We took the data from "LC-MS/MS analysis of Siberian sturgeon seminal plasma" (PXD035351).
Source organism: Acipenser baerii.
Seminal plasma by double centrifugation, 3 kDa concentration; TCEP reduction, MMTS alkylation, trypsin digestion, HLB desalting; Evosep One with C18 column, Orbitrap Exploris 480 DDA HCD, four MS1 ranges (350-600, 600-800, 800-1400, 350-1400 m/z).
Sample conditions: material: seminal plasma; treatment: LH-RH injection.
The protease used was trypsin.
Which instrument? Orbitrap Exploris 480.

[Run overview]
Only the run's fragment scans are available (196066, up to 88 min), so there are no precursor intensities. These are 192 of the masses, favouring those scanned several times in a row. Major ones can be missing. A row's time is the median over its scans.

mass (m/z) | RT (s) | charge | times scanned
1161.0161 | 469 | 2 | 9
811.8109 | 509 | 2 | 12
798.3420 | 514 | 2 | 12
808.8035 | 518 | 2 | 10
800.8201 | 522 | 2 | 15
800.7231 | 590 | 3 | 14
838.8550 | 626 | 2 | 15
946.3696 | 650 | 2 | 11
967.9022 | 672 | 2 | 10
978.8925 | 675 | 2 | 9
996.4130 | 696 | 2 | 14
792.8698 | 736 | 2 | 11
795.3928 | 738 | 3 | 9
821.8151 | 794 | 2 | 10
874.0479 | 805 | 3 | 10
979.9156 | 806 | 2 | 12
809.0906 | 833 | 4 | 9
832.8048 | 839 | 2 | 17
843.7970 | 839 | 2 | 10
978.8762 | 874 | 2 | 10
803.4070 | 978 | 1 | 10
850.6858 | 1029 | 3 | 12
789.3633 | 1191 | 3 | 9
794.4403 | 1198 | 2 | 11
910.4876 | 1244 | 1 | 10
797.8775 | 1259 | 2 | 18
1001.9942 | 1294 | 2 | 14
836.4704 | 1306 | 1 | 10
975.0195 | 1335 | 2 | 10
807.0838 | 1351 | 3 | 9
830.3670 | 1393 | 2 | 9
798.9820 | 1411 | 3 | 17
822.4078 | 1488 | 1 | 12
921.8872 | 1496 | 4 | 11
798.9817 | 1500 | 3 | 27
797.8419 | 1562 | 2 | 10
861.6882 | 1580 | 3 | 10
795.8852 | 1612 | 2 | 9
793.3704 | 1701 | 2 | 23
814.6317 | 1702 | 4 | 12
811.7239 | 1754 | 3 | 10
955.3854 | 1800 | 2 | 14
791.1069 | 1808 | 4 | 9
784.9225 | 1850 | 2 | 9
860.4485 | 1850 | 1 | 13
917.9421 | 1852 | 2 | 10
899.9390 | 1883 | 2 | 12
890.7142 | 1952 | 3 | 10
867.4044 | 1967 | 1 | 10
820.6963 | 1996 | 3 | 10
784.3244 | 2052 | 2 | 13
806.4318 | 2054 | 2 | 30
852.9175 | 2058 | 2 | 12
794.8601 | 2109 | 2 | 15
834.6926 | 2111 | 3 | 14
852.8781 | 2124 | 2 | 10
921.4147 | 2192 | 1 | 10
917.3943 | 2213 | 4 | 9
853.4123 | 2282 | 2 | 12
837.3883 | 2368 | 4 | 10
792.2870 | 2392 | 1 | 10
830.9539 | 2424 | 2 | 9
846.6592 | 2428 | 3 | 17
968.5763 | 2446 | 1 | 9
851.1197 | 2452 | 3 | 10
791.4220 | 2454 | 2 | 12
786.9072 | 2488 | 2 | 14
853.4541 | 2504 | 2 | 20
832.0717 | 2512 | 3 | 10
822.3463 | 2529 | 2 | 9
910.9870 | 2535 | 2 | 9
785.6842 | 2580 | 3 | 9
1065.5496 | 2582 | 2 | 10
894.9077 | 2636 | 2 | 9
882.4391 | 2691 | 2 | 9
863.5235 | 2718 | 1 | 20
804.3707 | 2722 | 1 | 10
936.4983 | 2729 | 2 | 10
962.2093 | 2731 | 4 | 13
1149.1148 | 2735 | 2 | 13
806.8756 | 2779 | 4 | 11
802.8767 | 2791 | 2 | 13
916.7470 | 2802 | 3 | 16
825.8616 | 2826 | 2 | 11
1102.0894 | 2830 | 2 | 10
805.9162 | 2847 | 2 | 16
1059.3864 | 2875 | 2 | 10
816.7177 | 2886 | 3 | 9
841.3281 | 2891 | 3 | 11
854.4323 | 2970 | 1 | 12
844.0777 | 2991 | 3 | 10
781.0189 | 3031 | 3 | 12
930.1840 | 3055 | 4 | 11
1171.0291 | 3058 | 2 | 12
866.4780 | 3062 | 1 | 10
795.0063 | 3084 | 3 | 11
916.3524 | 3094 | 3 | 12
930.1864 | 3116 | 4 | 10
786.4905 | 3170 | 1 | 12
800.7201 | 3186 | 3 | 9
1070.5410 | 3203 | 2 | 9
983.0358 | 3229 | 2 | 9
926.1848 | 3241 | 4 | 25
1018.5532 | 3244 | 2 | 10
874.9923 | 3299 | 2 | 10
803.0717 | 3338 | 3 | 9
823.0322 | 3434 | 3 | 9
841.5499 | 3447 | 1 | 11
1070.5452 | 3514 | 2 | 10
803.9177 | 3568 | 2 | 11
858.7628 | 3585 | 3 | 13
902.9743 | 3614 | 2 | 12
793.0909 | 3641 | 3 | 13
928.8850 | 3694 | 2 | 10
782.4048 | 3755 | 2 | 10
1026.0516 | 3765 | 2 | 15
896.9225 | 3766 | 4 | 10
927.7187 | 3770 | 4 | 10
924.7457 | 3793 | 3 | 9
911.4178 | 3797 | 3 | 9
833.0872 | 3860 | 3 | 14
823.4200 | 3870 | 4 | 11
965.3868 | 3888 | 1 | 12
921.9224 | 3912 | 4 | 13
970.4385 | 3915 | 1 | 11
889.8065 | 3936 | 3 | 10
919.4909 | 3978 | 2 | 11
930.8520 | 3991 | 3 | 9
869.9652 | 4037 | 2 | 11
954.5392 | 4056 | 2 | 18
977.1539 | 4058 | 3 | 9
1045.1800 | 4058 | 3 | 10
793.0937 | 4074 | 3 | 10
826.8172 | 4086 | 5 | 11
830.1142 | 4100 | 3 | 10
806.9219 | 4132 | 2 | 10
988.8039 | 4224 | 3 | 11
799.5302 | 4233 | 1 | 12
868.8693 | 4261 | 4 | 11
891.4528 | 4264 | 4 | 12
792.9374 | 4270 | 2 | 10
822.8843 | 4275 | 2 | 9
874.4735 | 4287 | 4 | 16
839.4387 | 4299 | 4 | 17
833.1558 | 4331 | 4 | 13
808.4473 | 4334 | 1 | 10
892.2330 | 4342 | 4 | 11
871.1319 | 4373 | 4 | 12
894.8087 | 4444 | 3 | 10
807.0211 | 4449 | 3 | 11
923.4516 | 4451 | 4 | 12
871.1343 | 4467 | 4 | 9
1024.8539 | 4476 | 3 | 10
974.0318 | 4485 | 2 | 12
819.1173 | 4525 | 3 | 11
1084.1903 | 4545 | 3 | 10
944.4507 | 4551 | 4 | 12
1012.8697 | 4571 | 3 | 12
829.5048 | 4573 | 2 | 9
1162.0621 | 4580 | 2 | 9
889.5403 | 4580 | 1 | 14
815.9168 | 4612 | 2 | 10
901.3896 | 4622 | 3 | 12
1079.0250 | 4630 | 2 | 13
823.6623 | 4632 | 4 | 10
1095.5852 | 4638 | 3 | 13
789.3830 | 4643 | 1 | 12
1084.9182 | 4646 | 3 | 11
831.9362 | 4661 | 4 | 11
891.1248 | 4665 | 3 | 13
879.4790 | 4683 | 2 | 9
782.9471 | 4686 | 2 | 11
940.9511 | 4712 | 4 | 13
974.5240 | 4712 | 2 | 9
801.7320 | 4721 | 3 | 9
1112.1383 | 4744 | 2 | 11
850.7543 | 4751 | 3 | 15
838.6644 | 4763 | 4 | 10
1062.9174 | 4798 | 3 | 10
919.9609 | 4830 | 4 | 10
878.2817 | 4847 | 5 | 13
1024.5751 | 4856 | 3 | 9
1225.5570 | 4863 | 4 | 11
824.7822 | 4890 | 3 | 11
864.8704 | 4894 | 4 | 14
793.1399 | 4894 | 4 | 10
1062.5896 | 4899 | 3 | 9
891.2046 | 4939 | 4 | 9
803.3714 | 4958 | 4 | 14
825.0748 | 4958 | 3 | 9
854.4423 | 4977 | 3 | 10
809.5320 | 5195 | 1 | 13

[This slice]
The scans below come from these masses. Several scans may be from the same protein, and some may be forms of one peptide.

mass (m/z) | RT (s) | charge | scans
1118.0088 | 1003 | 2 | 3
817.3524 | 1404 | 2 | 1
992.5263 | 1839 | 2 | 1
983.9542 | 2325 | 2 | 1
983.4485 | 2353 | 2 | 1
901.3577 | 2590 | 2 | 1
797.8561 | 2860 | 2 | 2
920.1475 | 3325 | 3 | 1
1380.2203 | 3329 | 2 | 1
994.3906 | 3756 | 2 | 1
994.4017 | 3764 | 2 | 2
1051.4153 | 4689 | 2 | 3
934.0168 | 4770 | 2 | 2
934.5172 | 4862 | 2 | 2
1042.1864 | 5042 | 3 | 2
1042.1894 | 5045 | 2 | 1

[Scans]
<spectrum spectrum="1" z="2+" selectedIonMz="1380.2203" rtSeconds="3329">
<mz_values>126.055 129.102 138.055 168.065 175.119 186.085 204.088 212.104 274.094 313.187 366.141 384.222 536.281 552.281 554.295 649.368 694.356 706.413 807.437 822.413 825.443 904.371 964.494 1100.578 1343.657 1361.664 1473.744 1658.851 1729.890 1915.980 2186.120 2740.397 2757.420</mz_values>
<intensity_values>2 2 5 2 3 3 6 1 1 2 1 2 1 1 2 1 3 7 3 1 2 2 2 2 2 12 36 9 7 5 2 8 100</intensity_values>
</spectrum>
Leading candidate: ALQASTLSAWAGKPGNLQAAQAAFTER selected as M+1
Chance of being right: 0.90
Protein: Fructose-bisphosphate aldolase (Q76BD8, Acipenser baerii)
Fragment ions: y14 1473.74, y16 1658.85, y17 1729.89, y18 1915.98, y1 175.12, y6 694.36, y9 964.49, b11 1100.58, b6-H2O 554.30, b9-H2O 825.44, b4 384.22, b3 313.19, y7 822.41, y4 552.28

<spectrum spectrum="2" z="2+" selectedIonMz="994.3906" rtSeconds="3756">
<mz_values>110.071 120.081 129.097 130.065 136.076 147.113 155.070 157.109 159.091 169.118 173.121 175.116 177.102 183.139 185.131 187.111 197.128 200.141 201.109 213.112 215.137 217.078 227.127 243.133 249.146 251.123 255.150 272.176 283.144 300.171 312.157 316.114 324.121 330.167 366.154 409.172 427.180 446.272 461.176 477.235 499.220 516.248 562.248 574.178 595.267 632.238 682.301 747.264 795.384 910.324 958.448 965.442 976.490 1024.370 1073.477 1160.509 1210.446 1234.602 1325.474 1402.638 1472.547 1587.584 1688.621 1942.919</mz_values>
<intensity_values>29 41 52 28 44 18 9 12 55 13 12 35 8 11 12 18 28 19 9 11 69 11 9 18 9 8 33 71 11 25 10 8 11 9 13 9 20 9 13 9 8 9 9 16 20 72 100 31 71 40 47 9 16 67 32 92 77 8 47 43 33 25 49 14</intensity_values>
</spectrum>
Leading candidate: WLTDFDWNYDGNHC(+45.99)R
Chance of being right: 0.99
Protein: Riboflavin-binding protein (EOD39_6536, A0A444U9V3, Acipenser ruthenus)
Fragment ions: y9 1210.45, y5 632.24, a2 272.18, int LT 215.14, y8 1024.37, W immonium 159.09, y13 1688.62, y10 1325.47, Y immonium 136.08, F immonium 120.08, y7 910.32, y1 175.12, y11 1472.55, y6 747.26, H immonium 110.07, int LT-H2O 197.13, y12 1587.58, b2 300.17, y3 461.18, y1-H2O 157.11, y2 324.12, int LTD-H2O 312.16, int LTDF 477.24, int LTD 330.17, b4 516.25

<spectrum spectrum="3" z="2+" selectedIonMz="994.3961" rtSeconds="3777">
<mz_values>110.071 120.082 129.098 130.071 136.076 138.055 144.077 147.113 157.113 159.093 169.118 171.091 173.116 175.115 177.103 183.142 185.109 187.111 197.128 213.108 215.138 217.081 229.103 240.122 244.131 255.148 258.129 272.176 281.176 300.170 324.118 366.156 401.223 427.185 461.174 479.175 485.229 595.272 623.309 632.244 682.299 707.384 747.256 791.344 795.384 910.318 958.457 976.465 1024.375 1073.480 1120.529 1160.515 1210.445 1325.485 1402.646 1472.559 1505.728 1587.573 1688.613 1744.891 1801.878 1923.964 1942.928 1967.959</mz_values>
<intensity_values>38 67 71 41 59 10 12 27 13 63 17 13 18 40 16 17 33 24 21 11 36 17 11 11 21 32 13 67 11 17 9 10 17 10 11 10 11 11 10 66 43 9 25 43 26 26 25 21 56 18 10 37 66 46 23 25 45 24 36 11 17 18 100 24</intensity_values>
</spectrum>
Same precursor as scan 2 and at about the same time. The peaks in common include that scan's y6, y7, y8, y9, y10, y11, y12 and y13.
Leading candidate: WLTDFDWNYDGNHC(+45.99)R
Chance of being right: 0.99
Protein: Riboflavin-binding protein (EOD39_6536, A0A444U9V3, Acipenser ruthenus)
Fragment ions: a2 272.18, F immonium 120.08, y5 632.24, y9 1210.45, W immonium 159.09, Y immonium 136.08, y8 1024.38, y10 1325.49, H immonium 110.07, y13 1688.61, int LT 215.14, y7 910.32, y6 747.26, y11 1472.56, y12 1587.57, int LT-H2O 197.13, int TD 217.08, b2 300.17, b3 401.22, y3 461.17, int TDFD 479.18, y2 324.12

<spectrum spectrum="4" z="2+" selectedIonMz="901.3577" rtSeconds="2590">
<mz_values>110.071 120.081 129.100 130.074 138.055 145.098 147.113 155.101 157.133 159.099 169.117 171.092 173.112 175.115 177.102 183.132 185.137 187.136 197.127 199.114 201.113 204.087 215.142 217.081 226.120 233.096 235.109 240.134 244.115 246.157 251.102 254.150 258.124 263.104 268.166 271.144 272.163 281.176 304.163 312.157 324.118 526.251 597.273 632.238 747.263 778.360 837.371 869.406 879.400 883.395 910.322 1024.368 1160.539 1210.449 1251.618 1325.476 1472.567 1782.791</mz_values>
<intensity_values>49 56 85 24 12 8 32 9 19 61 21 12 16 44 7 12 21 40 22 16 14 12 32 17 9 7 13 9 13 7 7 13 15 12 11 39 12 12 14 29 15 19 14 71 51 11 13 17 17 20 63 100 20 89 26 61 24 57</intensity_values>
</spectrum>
Against scan 2, the neutral mass is about 186.07 Da lighter. Recurring here: that scan's y2, y5, y6, y7, y8, y9 and y10.
Leading candidate: LTDFDWNYDGNHC(+45.99)R
Chance of being right: 0.99
Protein: Riboflavin-binding protein (EOD39_6536, A0A444U9V3, Acipenser ruthenus)
Fragment ions: y8 1024.37, y9 1210.45, y5 632.24, y7 910.32, y10 1325.48, F immonium 120.08, y6 747.26, H immonium 110.07, b2 215.14, b3-H2O 312.16, b2-H2O 197.13, int TD 217.08, y2 324.12, int DF-CO 235.11, int DF 263.10

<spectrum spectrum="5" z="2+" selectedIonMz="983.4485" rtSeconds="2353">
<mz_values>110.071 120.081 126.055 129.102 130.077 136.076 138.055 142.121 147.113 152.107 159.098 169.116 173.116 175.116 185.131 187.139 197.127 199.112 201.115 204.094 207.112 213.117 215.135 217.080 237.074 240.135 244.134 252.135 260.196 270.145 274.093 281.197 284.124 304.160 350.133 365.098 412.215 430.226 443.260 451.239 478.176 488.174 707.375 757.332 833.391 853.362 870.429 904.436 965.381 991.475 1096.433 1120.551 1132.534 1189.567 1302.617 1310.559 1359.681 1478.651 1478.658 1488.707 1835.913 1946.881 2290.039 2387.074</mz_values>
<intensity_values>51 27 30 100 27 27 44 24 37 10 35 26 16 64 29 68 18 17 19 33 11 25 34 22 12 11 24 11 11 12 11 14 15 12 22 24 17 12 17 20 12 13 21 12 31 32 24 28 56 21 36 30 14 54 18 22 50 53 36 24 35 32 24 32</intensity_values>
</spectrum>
Leading candidate: SC(+45.99)QLEGLGEVAGEEKAGDK
Chance of being right: 0.90
Protein: Riboflavin-binding protein (EOD39_6536, A0A444U9V3, Acipenser ruthenus)
Fragment ions: y1-H2O 129.10, y12 1189.57, y14 1359.68, y1 147.11, y8 833.39, y9 904.44, b3 365.10, y15 1488.71, y11 1132.53, b4 478.18

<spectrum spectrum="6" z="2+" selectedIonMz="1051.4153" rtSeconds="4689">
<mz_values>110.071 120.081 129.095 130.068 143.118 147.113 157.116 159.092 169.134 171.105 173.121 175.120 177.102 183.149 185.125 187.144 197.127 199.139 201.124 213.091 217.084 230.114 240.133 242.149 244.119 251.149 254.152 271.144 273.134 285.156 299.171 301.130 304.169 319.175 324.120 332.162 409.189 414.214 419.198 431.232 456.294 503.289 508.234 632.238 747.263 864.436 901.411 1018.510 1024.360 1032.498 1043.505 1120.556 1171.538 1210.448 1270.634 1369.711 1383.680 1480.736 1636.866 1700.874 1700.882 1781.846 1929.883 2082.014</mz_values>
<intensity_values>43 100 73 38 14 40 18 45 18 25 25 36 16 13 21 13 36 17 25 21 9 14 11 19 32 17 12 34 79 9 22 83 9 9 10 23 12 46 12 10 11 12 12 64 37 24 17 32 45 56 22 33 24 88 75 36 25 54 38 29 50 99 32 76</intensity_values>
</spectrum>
Against scan 3, the neutral mass is about 114.04 Da heavier. Shared peaks include that scan's y2, y5, y6, y8 and y9. Shifted by that mass: that scan's b2 to 414.21 (b3 here).
Leading candidate: NWLTDFDWNYDGNHC(+45.99)R
Chance of being right: 0.99
Protein: Riboflavin-binding protein (EOD39_6536, A0A444U9V3, Acipenser ruthenus)
Fragment ions: F immonium 120.08, y9 1210.45, b2 301.13, a2 273.13, y5 632.24, b3 414.21, y8 1024.36, W immonium 159.09, H immonium 110.07, y6 747.26, y1 175.12, y2 324.12

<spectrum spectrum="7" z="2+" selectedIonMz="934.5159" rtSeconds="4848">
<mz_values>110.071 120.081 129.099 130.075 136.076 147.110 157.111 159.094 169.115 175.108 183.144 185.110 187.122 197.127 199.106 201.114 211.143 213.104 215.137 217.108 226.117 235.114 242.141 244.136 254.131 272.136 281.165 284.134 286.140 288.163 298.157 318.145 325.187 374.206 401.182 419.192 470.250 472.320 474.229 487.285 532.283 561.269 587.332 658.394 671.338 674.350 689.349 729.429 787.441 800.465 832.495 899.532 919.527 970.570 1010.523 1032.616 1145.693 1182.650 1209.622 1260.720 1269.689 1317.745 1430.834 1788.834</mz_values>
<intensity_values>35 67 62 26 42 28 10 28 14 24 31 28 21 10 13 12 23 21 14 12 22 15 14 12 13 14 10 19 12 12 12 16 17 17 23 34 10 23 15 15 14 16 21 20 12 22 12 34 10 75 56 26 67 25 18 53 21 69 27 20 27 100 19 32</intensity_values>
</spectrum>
Leading candidate: FSTTIGDIISPTFQIVK selected as M+1
Chance of being right: 0.99
Protein: Uncharacterized protein (AOXY_G31627, A0AAD8FQP9, Acipenser oxyrinchus)
Fragment ions: y12 1317.75, F immonium 120.08, y8 919.53, y7 832.50, y9 1032.62, b4-H2O 419.19, y1 147.11, y10 1145.69, y11 1260.72, y13 1430.83, b3-H2O 318.15, b5-H2O 532.28, int IGD 286.14

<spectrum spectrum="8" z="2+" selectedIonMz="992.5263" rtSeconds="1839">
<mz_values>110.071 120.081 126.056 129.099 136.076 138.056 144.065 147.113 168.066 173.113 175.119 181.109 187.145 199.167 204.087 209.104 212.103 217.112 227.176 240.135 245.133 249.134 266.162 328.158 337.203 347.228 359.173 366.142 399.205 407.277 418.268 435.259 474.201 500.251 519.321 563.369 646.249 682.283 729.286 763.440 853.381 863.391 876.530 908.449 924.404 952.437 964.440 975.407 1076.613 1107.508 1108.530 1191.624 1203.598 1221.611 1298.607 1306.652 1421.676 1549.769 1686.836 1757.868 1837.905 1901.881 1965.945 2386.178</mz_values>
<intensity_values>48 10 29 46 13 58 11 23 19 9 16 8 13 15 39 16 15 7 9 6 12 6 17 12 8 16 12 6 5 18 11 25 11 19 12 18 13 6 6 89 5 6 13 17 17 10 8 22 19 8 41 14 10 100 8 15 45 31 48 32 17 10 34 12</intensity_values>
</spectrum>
Leading candidate: LIAHKDDDAEIPFTATVK
Chance of being right: 0.99
Protein: Uncharacterized protein (AOXY_G31627, A0AAD8FQP9, Acipenser oxyrinchus)
Fragment ions: b11 1221.61, y7 763.44, y15 1686.84, H immonium 110.07, y13 1421.68, b10 1108.53, y16 1757.87, y14 1549.77, y1 147.11, y10 1076.61, b5 563.37, b8 908.45, int HK 266.16, b17 1837.91, int AH 209.10, y3 347.23, y12 1306.65, y11 1191.62, y8 876.53, y5 519.32, y4 418.27, F immonium 120.08, b11-H2O 1203.60, b2 227.18, int AH-CO 181.11

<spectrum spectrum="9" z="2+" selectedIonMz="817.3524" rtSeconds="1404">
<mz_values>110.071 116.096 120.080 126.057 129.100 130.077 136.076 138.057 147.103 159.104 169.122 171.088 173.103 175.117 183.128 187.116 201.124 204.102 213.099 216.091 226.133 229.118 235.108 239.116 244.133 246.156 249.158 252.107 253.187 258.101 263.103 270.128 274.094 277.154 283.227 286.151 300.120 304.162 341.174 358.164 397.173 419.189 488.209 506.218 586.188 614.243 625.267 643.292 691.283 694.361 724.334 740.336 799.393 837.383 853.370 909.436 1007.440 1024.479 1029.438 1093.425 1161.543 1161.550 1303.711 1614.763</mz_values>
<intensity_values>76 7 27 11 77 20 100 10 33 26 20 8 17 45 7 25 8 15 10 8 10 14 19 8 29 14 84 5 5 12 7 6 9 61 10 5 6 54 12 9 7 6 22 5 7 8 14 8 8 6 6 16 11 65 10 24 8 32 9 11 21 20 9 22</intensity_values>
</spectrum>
Leading candidate: KDTDSSEEVHSDER
Chance of being right: 0.85
Protein: Riboflavin-binding protein (EOD39_6536, A0A444U9V3, Acipenser ruthenus)
Fragment ions: H immonium 110.07, y2 304.16, y1 175.12, b2 244.13, y4-H2O 488.21, y5-H2O 625.27, y7-H2O 853.37, int EEV 358.16, y5 643.29, y6-H2O 724.33, y3 419.19, y2-H2O 286.15, y4 506.22

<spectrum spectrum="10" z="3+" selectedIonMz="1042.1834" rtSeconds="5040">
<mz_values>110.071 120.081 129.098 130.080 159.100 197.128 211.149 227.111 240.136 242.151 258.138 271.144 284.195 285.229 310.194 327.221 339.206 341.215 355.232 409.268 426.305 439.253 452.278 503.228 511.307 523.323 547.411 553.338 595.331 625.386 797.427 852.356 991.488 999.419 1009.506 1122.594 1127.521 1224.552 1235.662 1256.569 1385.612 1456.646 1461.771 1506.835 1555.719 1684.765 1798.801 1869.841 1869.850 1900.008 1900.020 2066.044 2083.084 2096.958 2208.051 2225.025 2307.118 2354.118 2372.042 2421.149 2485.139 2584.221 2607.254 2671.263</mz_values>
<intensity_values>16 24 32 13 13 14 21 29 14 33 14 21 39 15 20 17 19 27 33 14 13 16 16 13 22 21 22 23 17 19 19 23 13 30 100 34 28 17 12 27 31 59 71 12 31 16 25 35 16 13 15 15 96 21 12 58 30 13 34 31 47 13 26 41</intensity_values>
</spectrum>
Leading candidate: YASIC(+45.99)QQN(+0.98)GLVPIVEPEILPDGDHSLLR selected as M+1
Chance of being right: 0.70
Other candidates: YASIC(+45.99)Q(+0.98)QN(+0.98)GLVPIVEPEILPDGDHSLLR - 0.05; YASIC(+45.99)QQ(+0.98)N(+0.98)GLVPIVEPEILPDGDHSLLR - 0.05
Protein: Fructose-bisphosphate aldolase (Q76BD8, Acipenser baerii)
Fragment ions, taking the likeliest candidate: y9 1009.51, y13 1461.77, y10 1122.59, y7 797.43, y5 625.39, b11 1224.55, H immonium 110.07, y17 1900.02, y9-H2O 991.49, y11 1235.66

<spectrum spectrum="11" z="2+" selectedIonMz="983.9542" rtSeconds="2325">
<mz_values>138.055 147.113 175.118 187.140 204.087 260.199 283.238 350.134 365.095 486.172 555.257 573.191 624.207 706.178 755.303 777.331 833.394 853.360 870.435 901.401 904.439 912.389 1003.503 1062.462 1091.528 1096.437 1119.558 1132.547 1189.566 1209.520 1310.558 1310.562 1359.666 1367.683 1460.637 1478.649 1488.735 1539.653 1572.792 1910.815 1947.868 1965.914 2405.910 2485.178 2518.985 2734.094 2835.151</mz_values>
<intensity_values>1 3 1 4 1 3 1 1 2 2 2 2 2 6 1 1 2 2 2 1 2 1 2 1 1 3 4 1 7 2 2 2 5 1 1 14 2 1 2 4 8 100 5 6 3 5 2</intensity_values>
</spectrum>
Leading candidate: SC(+45.99)QLEGLGEVAGEEKAGDK selected as M+1
Chance of being right: 0.90
Protein: Riboflavin-binding protein (EOD39_6536, A0A444U9V3, Acipenser ruthenus)
Fragment ions: y12 1189.57, y14 1359.67, y1 147.11, y8 833.39, y15 1488.74, y9 904.44, b3 365.10, y10 1003.50, b18-H2O^2 901.40, b7 777.33, y11 1132.55, b10 1062.46

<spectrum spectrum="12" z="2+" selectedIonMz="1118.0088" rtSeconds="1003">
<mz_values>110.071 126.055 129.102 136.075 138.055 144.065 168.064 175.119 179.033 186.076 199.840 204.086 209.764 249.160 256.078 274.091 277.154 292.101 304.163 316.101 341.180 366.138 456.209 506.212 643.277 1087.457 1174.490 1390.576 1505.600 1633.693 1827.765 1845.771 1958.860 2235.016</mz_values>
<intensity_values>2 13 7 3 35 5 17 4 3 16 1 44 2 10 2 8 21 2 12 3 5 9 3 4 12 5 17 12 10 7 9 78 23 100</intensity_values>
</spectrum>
Relative to scan 9, the neutral mass is about 601.31 Da heavier. The peaks in common include scan 9's y1, y2, y4 and y5.
Leading candidate: YLLPDKDTDSSEEVHSDER
Chance of being right: 0.99
Protein: Riboflavin-binding protein (EOD39_6536, A0A444U9V3, Acipenser ruthenus)
Fragment ions: prec 2235.02, y16 1845.77, y17 1958.86, b2 277.15, y10 1174.49, y5 643.28, y2 304.16, y12 1390.58, y13 1505.60, a2 249.16, y16-H2O 1827.77, y14 1633.69, y9 1087.46, int PDK 341.18, y1 175.12, y4 506.21, int PDKD 456.21, Y immonium 136.08, H immonium 110.07

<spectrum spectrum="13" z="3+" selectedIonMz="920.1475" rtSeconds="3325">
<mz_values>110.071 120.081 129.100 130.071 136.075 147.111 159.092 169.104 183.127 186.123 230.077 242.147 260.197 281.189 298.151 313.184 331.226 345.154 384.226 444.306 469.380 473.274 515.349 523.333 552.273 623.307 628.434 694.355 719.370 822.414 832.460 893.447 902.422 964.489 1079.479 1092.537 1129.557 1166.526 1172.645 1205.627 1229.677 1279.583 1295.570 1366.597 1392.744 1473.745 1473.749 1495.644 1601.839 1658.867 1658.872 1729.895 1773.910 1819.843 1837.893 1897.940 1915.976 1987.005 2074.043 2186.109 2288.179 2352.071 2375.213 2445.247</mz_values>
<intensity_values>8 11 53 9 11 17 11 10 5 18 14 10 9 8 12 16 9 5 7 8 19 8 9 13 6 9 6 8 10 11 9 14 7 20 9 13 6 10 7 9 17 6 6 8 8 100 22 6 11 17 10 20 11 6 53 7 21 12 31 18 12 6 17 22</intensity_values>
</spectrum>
Leading candidate: ALQASTLSAWAGKPGNLQAAQAAFTER
Chance of being right: 0.99
Protein: Fructose-bisphosphate aldolase (Q76BD8, Acipenser baerii)
Fragment ions: y14 1473.75, y20 2074.04, y18 1915.98, y9 964.49, y17 1729.90, int GK 186.12, y23 2375.21, y16 1658.87, b3 313.18, y8 893.45, y10 1092.54, y22 2288.18, y19 1987.01, y15 1601.84, W immonium 159.09, F immonium 120.08, y7 822.41, y11 1205.63, y5 623.31, y6 694.36, b4 384.23, y18-H2O 1897.94, y4 552.27, int SAW 345.15

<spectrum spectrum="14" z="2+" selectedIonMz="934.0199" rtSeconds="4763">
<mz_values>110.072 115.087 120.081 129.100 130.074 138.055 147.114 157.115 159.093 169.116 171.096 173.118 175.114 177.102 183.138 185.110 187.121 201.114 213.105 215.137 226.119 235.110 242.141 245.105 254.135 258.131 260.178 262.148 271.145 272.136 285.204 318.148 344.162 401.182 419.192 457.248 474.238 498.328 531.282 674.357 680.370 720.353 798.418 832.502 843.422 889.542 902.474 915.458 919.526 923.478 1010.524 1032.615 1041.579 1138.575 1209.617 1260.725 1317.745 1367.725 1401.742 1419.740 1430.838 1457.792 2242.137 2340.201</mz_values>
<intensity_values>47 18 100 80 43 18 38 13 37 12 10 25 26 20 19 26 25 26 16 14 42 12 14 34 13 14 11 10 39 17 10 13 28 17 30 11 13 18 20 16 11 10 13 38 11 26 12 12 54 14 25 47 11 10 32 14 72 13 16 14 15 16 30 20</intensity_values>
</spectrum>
Leading candidate: FSTTIGDIISPTFQIVK
Chance of being right: 0.99
Protein: Uncharacterized protein (AOXY_G31627, A0AAD8FQP9, Acipenser oxyrinchus)
Fragment ions: F immonium 120.08, y12 1317.75, y8 919.53, y9 1032.62, y7 832.50, y1 147.11, b4-H2O 419.19, y13 1430.84, y11 1260.73, int PTFQ 474.24, b3-H2O 318.15, b2 235.11

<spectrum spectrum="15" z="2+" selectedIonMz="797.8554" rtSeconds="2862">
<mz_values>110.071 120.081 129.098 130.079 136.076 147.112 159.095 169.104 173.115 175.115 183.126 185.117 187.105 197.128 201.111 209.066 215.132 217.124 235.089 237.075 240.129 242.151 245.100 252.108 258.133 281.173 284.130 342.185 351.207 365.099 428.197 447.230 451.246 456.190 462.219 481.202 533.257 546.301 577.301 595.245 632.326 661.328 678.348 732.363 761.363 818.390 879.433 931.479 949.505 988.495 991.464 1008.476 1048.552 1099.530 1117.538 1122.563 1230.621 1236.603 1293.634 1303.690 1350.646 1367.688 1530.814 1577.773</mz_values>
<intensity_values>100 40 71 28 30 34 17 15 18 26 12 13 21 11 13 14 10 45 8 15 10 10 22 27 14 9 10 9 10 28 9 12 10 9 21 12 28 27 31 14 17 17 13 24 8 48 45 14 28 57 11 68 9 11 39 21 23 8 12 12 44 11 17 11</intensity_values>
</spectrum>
Against scan 5, this peptide measures about 371.19 Da lighter. Recurring here: scan 5's b3 and y1. Shifted by that mass: that scan's y9 to 533.26 (y5 here), y11 to 761.36 (y7 here), y12 to 818.39 (y8 here), y14 to 988.50 (y10 here), y15 to 1117.54 (y11 here).
Leading candidate: SC(+45.99)QLEGLGEVAGEEK
Chance of being right: 0.99
Protein: Riboflavin-binding protein (EOD39_6536, A0A444U9V3, Acipenser ruthenus)
Fragment ions: y10 988.50, y8 818.39, y11 1117.54, y1 147.11, b3 365.10, y5 533.26, y12 1230.62, y4 462.22, y6 632.33, y9 931.48, y11-H2O 1099.53, y7 761.36
Likely also present: MLGGNIEFADVGSQR (2+, m/z 797.39): y4 447.23, y5 546.30, y6 661.33, y7 732.36, y8 879.43, y9 1008.48

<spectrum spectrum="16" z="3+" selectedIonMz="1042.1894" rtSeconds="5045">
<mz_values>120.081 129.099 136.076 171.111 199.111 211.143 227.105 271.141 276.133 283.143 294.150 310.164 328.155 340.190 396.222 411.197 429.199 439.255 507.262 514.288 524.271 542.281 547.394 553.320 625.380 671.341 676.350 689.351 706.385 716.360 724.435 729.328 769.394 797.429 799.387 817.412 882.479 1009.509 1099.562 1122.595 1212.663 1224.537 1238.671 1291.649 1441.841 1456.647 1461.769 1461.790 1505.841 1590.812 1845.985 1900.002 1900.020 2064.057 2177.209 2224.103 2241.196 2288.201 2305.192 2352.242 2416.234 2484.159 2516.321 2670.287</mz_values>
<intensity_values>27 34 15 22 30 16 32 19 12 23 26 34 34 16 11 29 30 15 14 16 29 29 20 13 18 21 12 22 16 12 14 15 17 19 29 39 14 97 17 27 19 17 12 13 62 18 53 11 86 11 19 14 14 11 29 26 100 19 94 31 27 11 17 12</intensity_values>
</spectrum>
Leading candidate: YASIC(+45.99)QQN(+0.98)GLVPIVEPEILPDGDHSLLR selected as M+1
Chance of being right: 0.80
Protein: Fructose-bisphosphate aldolase (Q76BD8, Acipenser baerii), if the peptide is right
Fragment ions: y9 1009.51, y13 1461.77, y10 1122.60, y7 797.43, y5 625.38, b11 1224.54, Y immonium 136.08, y17 1900.02, y14 1590.81

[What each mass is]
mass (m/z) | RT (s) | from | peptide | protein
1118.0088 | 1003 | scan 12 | YLLPDKDTDSSEEVHSDER | Riboflavin-binding protein (A0A444U9V3)
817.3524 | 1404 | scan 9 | KDTDSSEEVHSDER | Riboflavin-binding protein (A0A444U9V3)
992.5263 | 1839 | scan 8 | LIAHKDDDAEIPFTATVK | Uncharacterized protein (A0AAD8FQP9)
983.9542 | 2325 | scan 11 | SC(+45.99)QLEGLGEVAGEEKAGDK selected as M+1 | Riboflavin-binding protein (A0A444U9V3)
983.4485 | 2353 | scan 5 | SC(+45.99)QLEGLGEVAGEEKAGDK | Riboflavin-binding protein (A0A444U9V3)
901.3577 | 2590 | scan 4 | LTDFDWNYDGNHC(+45.99)R | Riboflavin-binding protein (A0A444U9V3)
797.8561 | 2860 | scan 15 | SC(+45.99)QLEGLGEVAGEEK | Riboflavin-binding protein (A0A444U9V3)
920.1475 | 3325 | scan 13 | ALQASTLSAWAGKPGNLQAAQAAFTER | Fructose-bisphosphate aldolase (Q76BD8)
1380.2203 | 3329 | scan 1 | ALQASTLSAWAGKPGNLQAAQAAFTER selected as M+1 | Fructose-bisphosphate aldolase (Q76BD8)
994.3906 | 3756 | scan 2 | WLTDFDWNYDGNHC(+45.99)R | Riboflavin-binding protein (A0A444U9V3)
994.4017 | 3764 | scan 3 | WLTDFDWNYDGNHC(+45.99)R | Riboflavin-binding protein (A0A444U9V3)
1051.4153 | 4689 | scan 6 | NWLTDFDWNYDGNHC(+45.99)R | Riboflavin-binding protein (A0A444U9V3)
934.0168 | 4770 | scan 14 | FSTTIGDIISPTFQIVK | Uncharacterized protein (A0AAD8FQP9)
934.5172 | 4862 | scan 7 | FSTTIGDIISPTFQIVK selected as M+1 | Uncharacterized protein (A0AAD8FQP9)
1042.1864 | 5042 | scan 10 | YASIC(+45.99)QQN(+0.98)GLVPIVEPEILPDGDHSLLR selected as M+1 (modification uncertain) | Fructose-bisphosphate aldolase (Q76BD8)
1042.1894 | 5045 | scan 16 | YASIC(+45.99)QQN(+0.98)GLVPIVEPEILPDGDHSLLR selected as M+1 (uncertain) | Fructose-bisphosphate aldolase (Q76BD8), if the peptide is right

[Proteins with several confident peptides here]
- Scans 1, 10 and 13: 2 peptides of Fructose-bisphosphate aldolase (Q76BD8, Acipenser baerii). These scans cover residues 141-168 and 272-298 of its 331 residues. Scan 16 may belong here too.
- Scans 2, 3, 4, 5, 6, 9, 11, 12 and 15: 7 peptides of Riboflavin-binding protein (EOD39_6536, A0A444U9V3, Acipenser ruthenus). These scans cover residues 135-150 and 197-234 of its 587 residues.
- Scans 7, 8 and 14: 2 peptides of Uncharacterized protein (AOXY_G31627, A0AAD8FQP9, Acipenser oxyrinchus). These scans cover residues 140-156 and 262-279 of its 314 residues.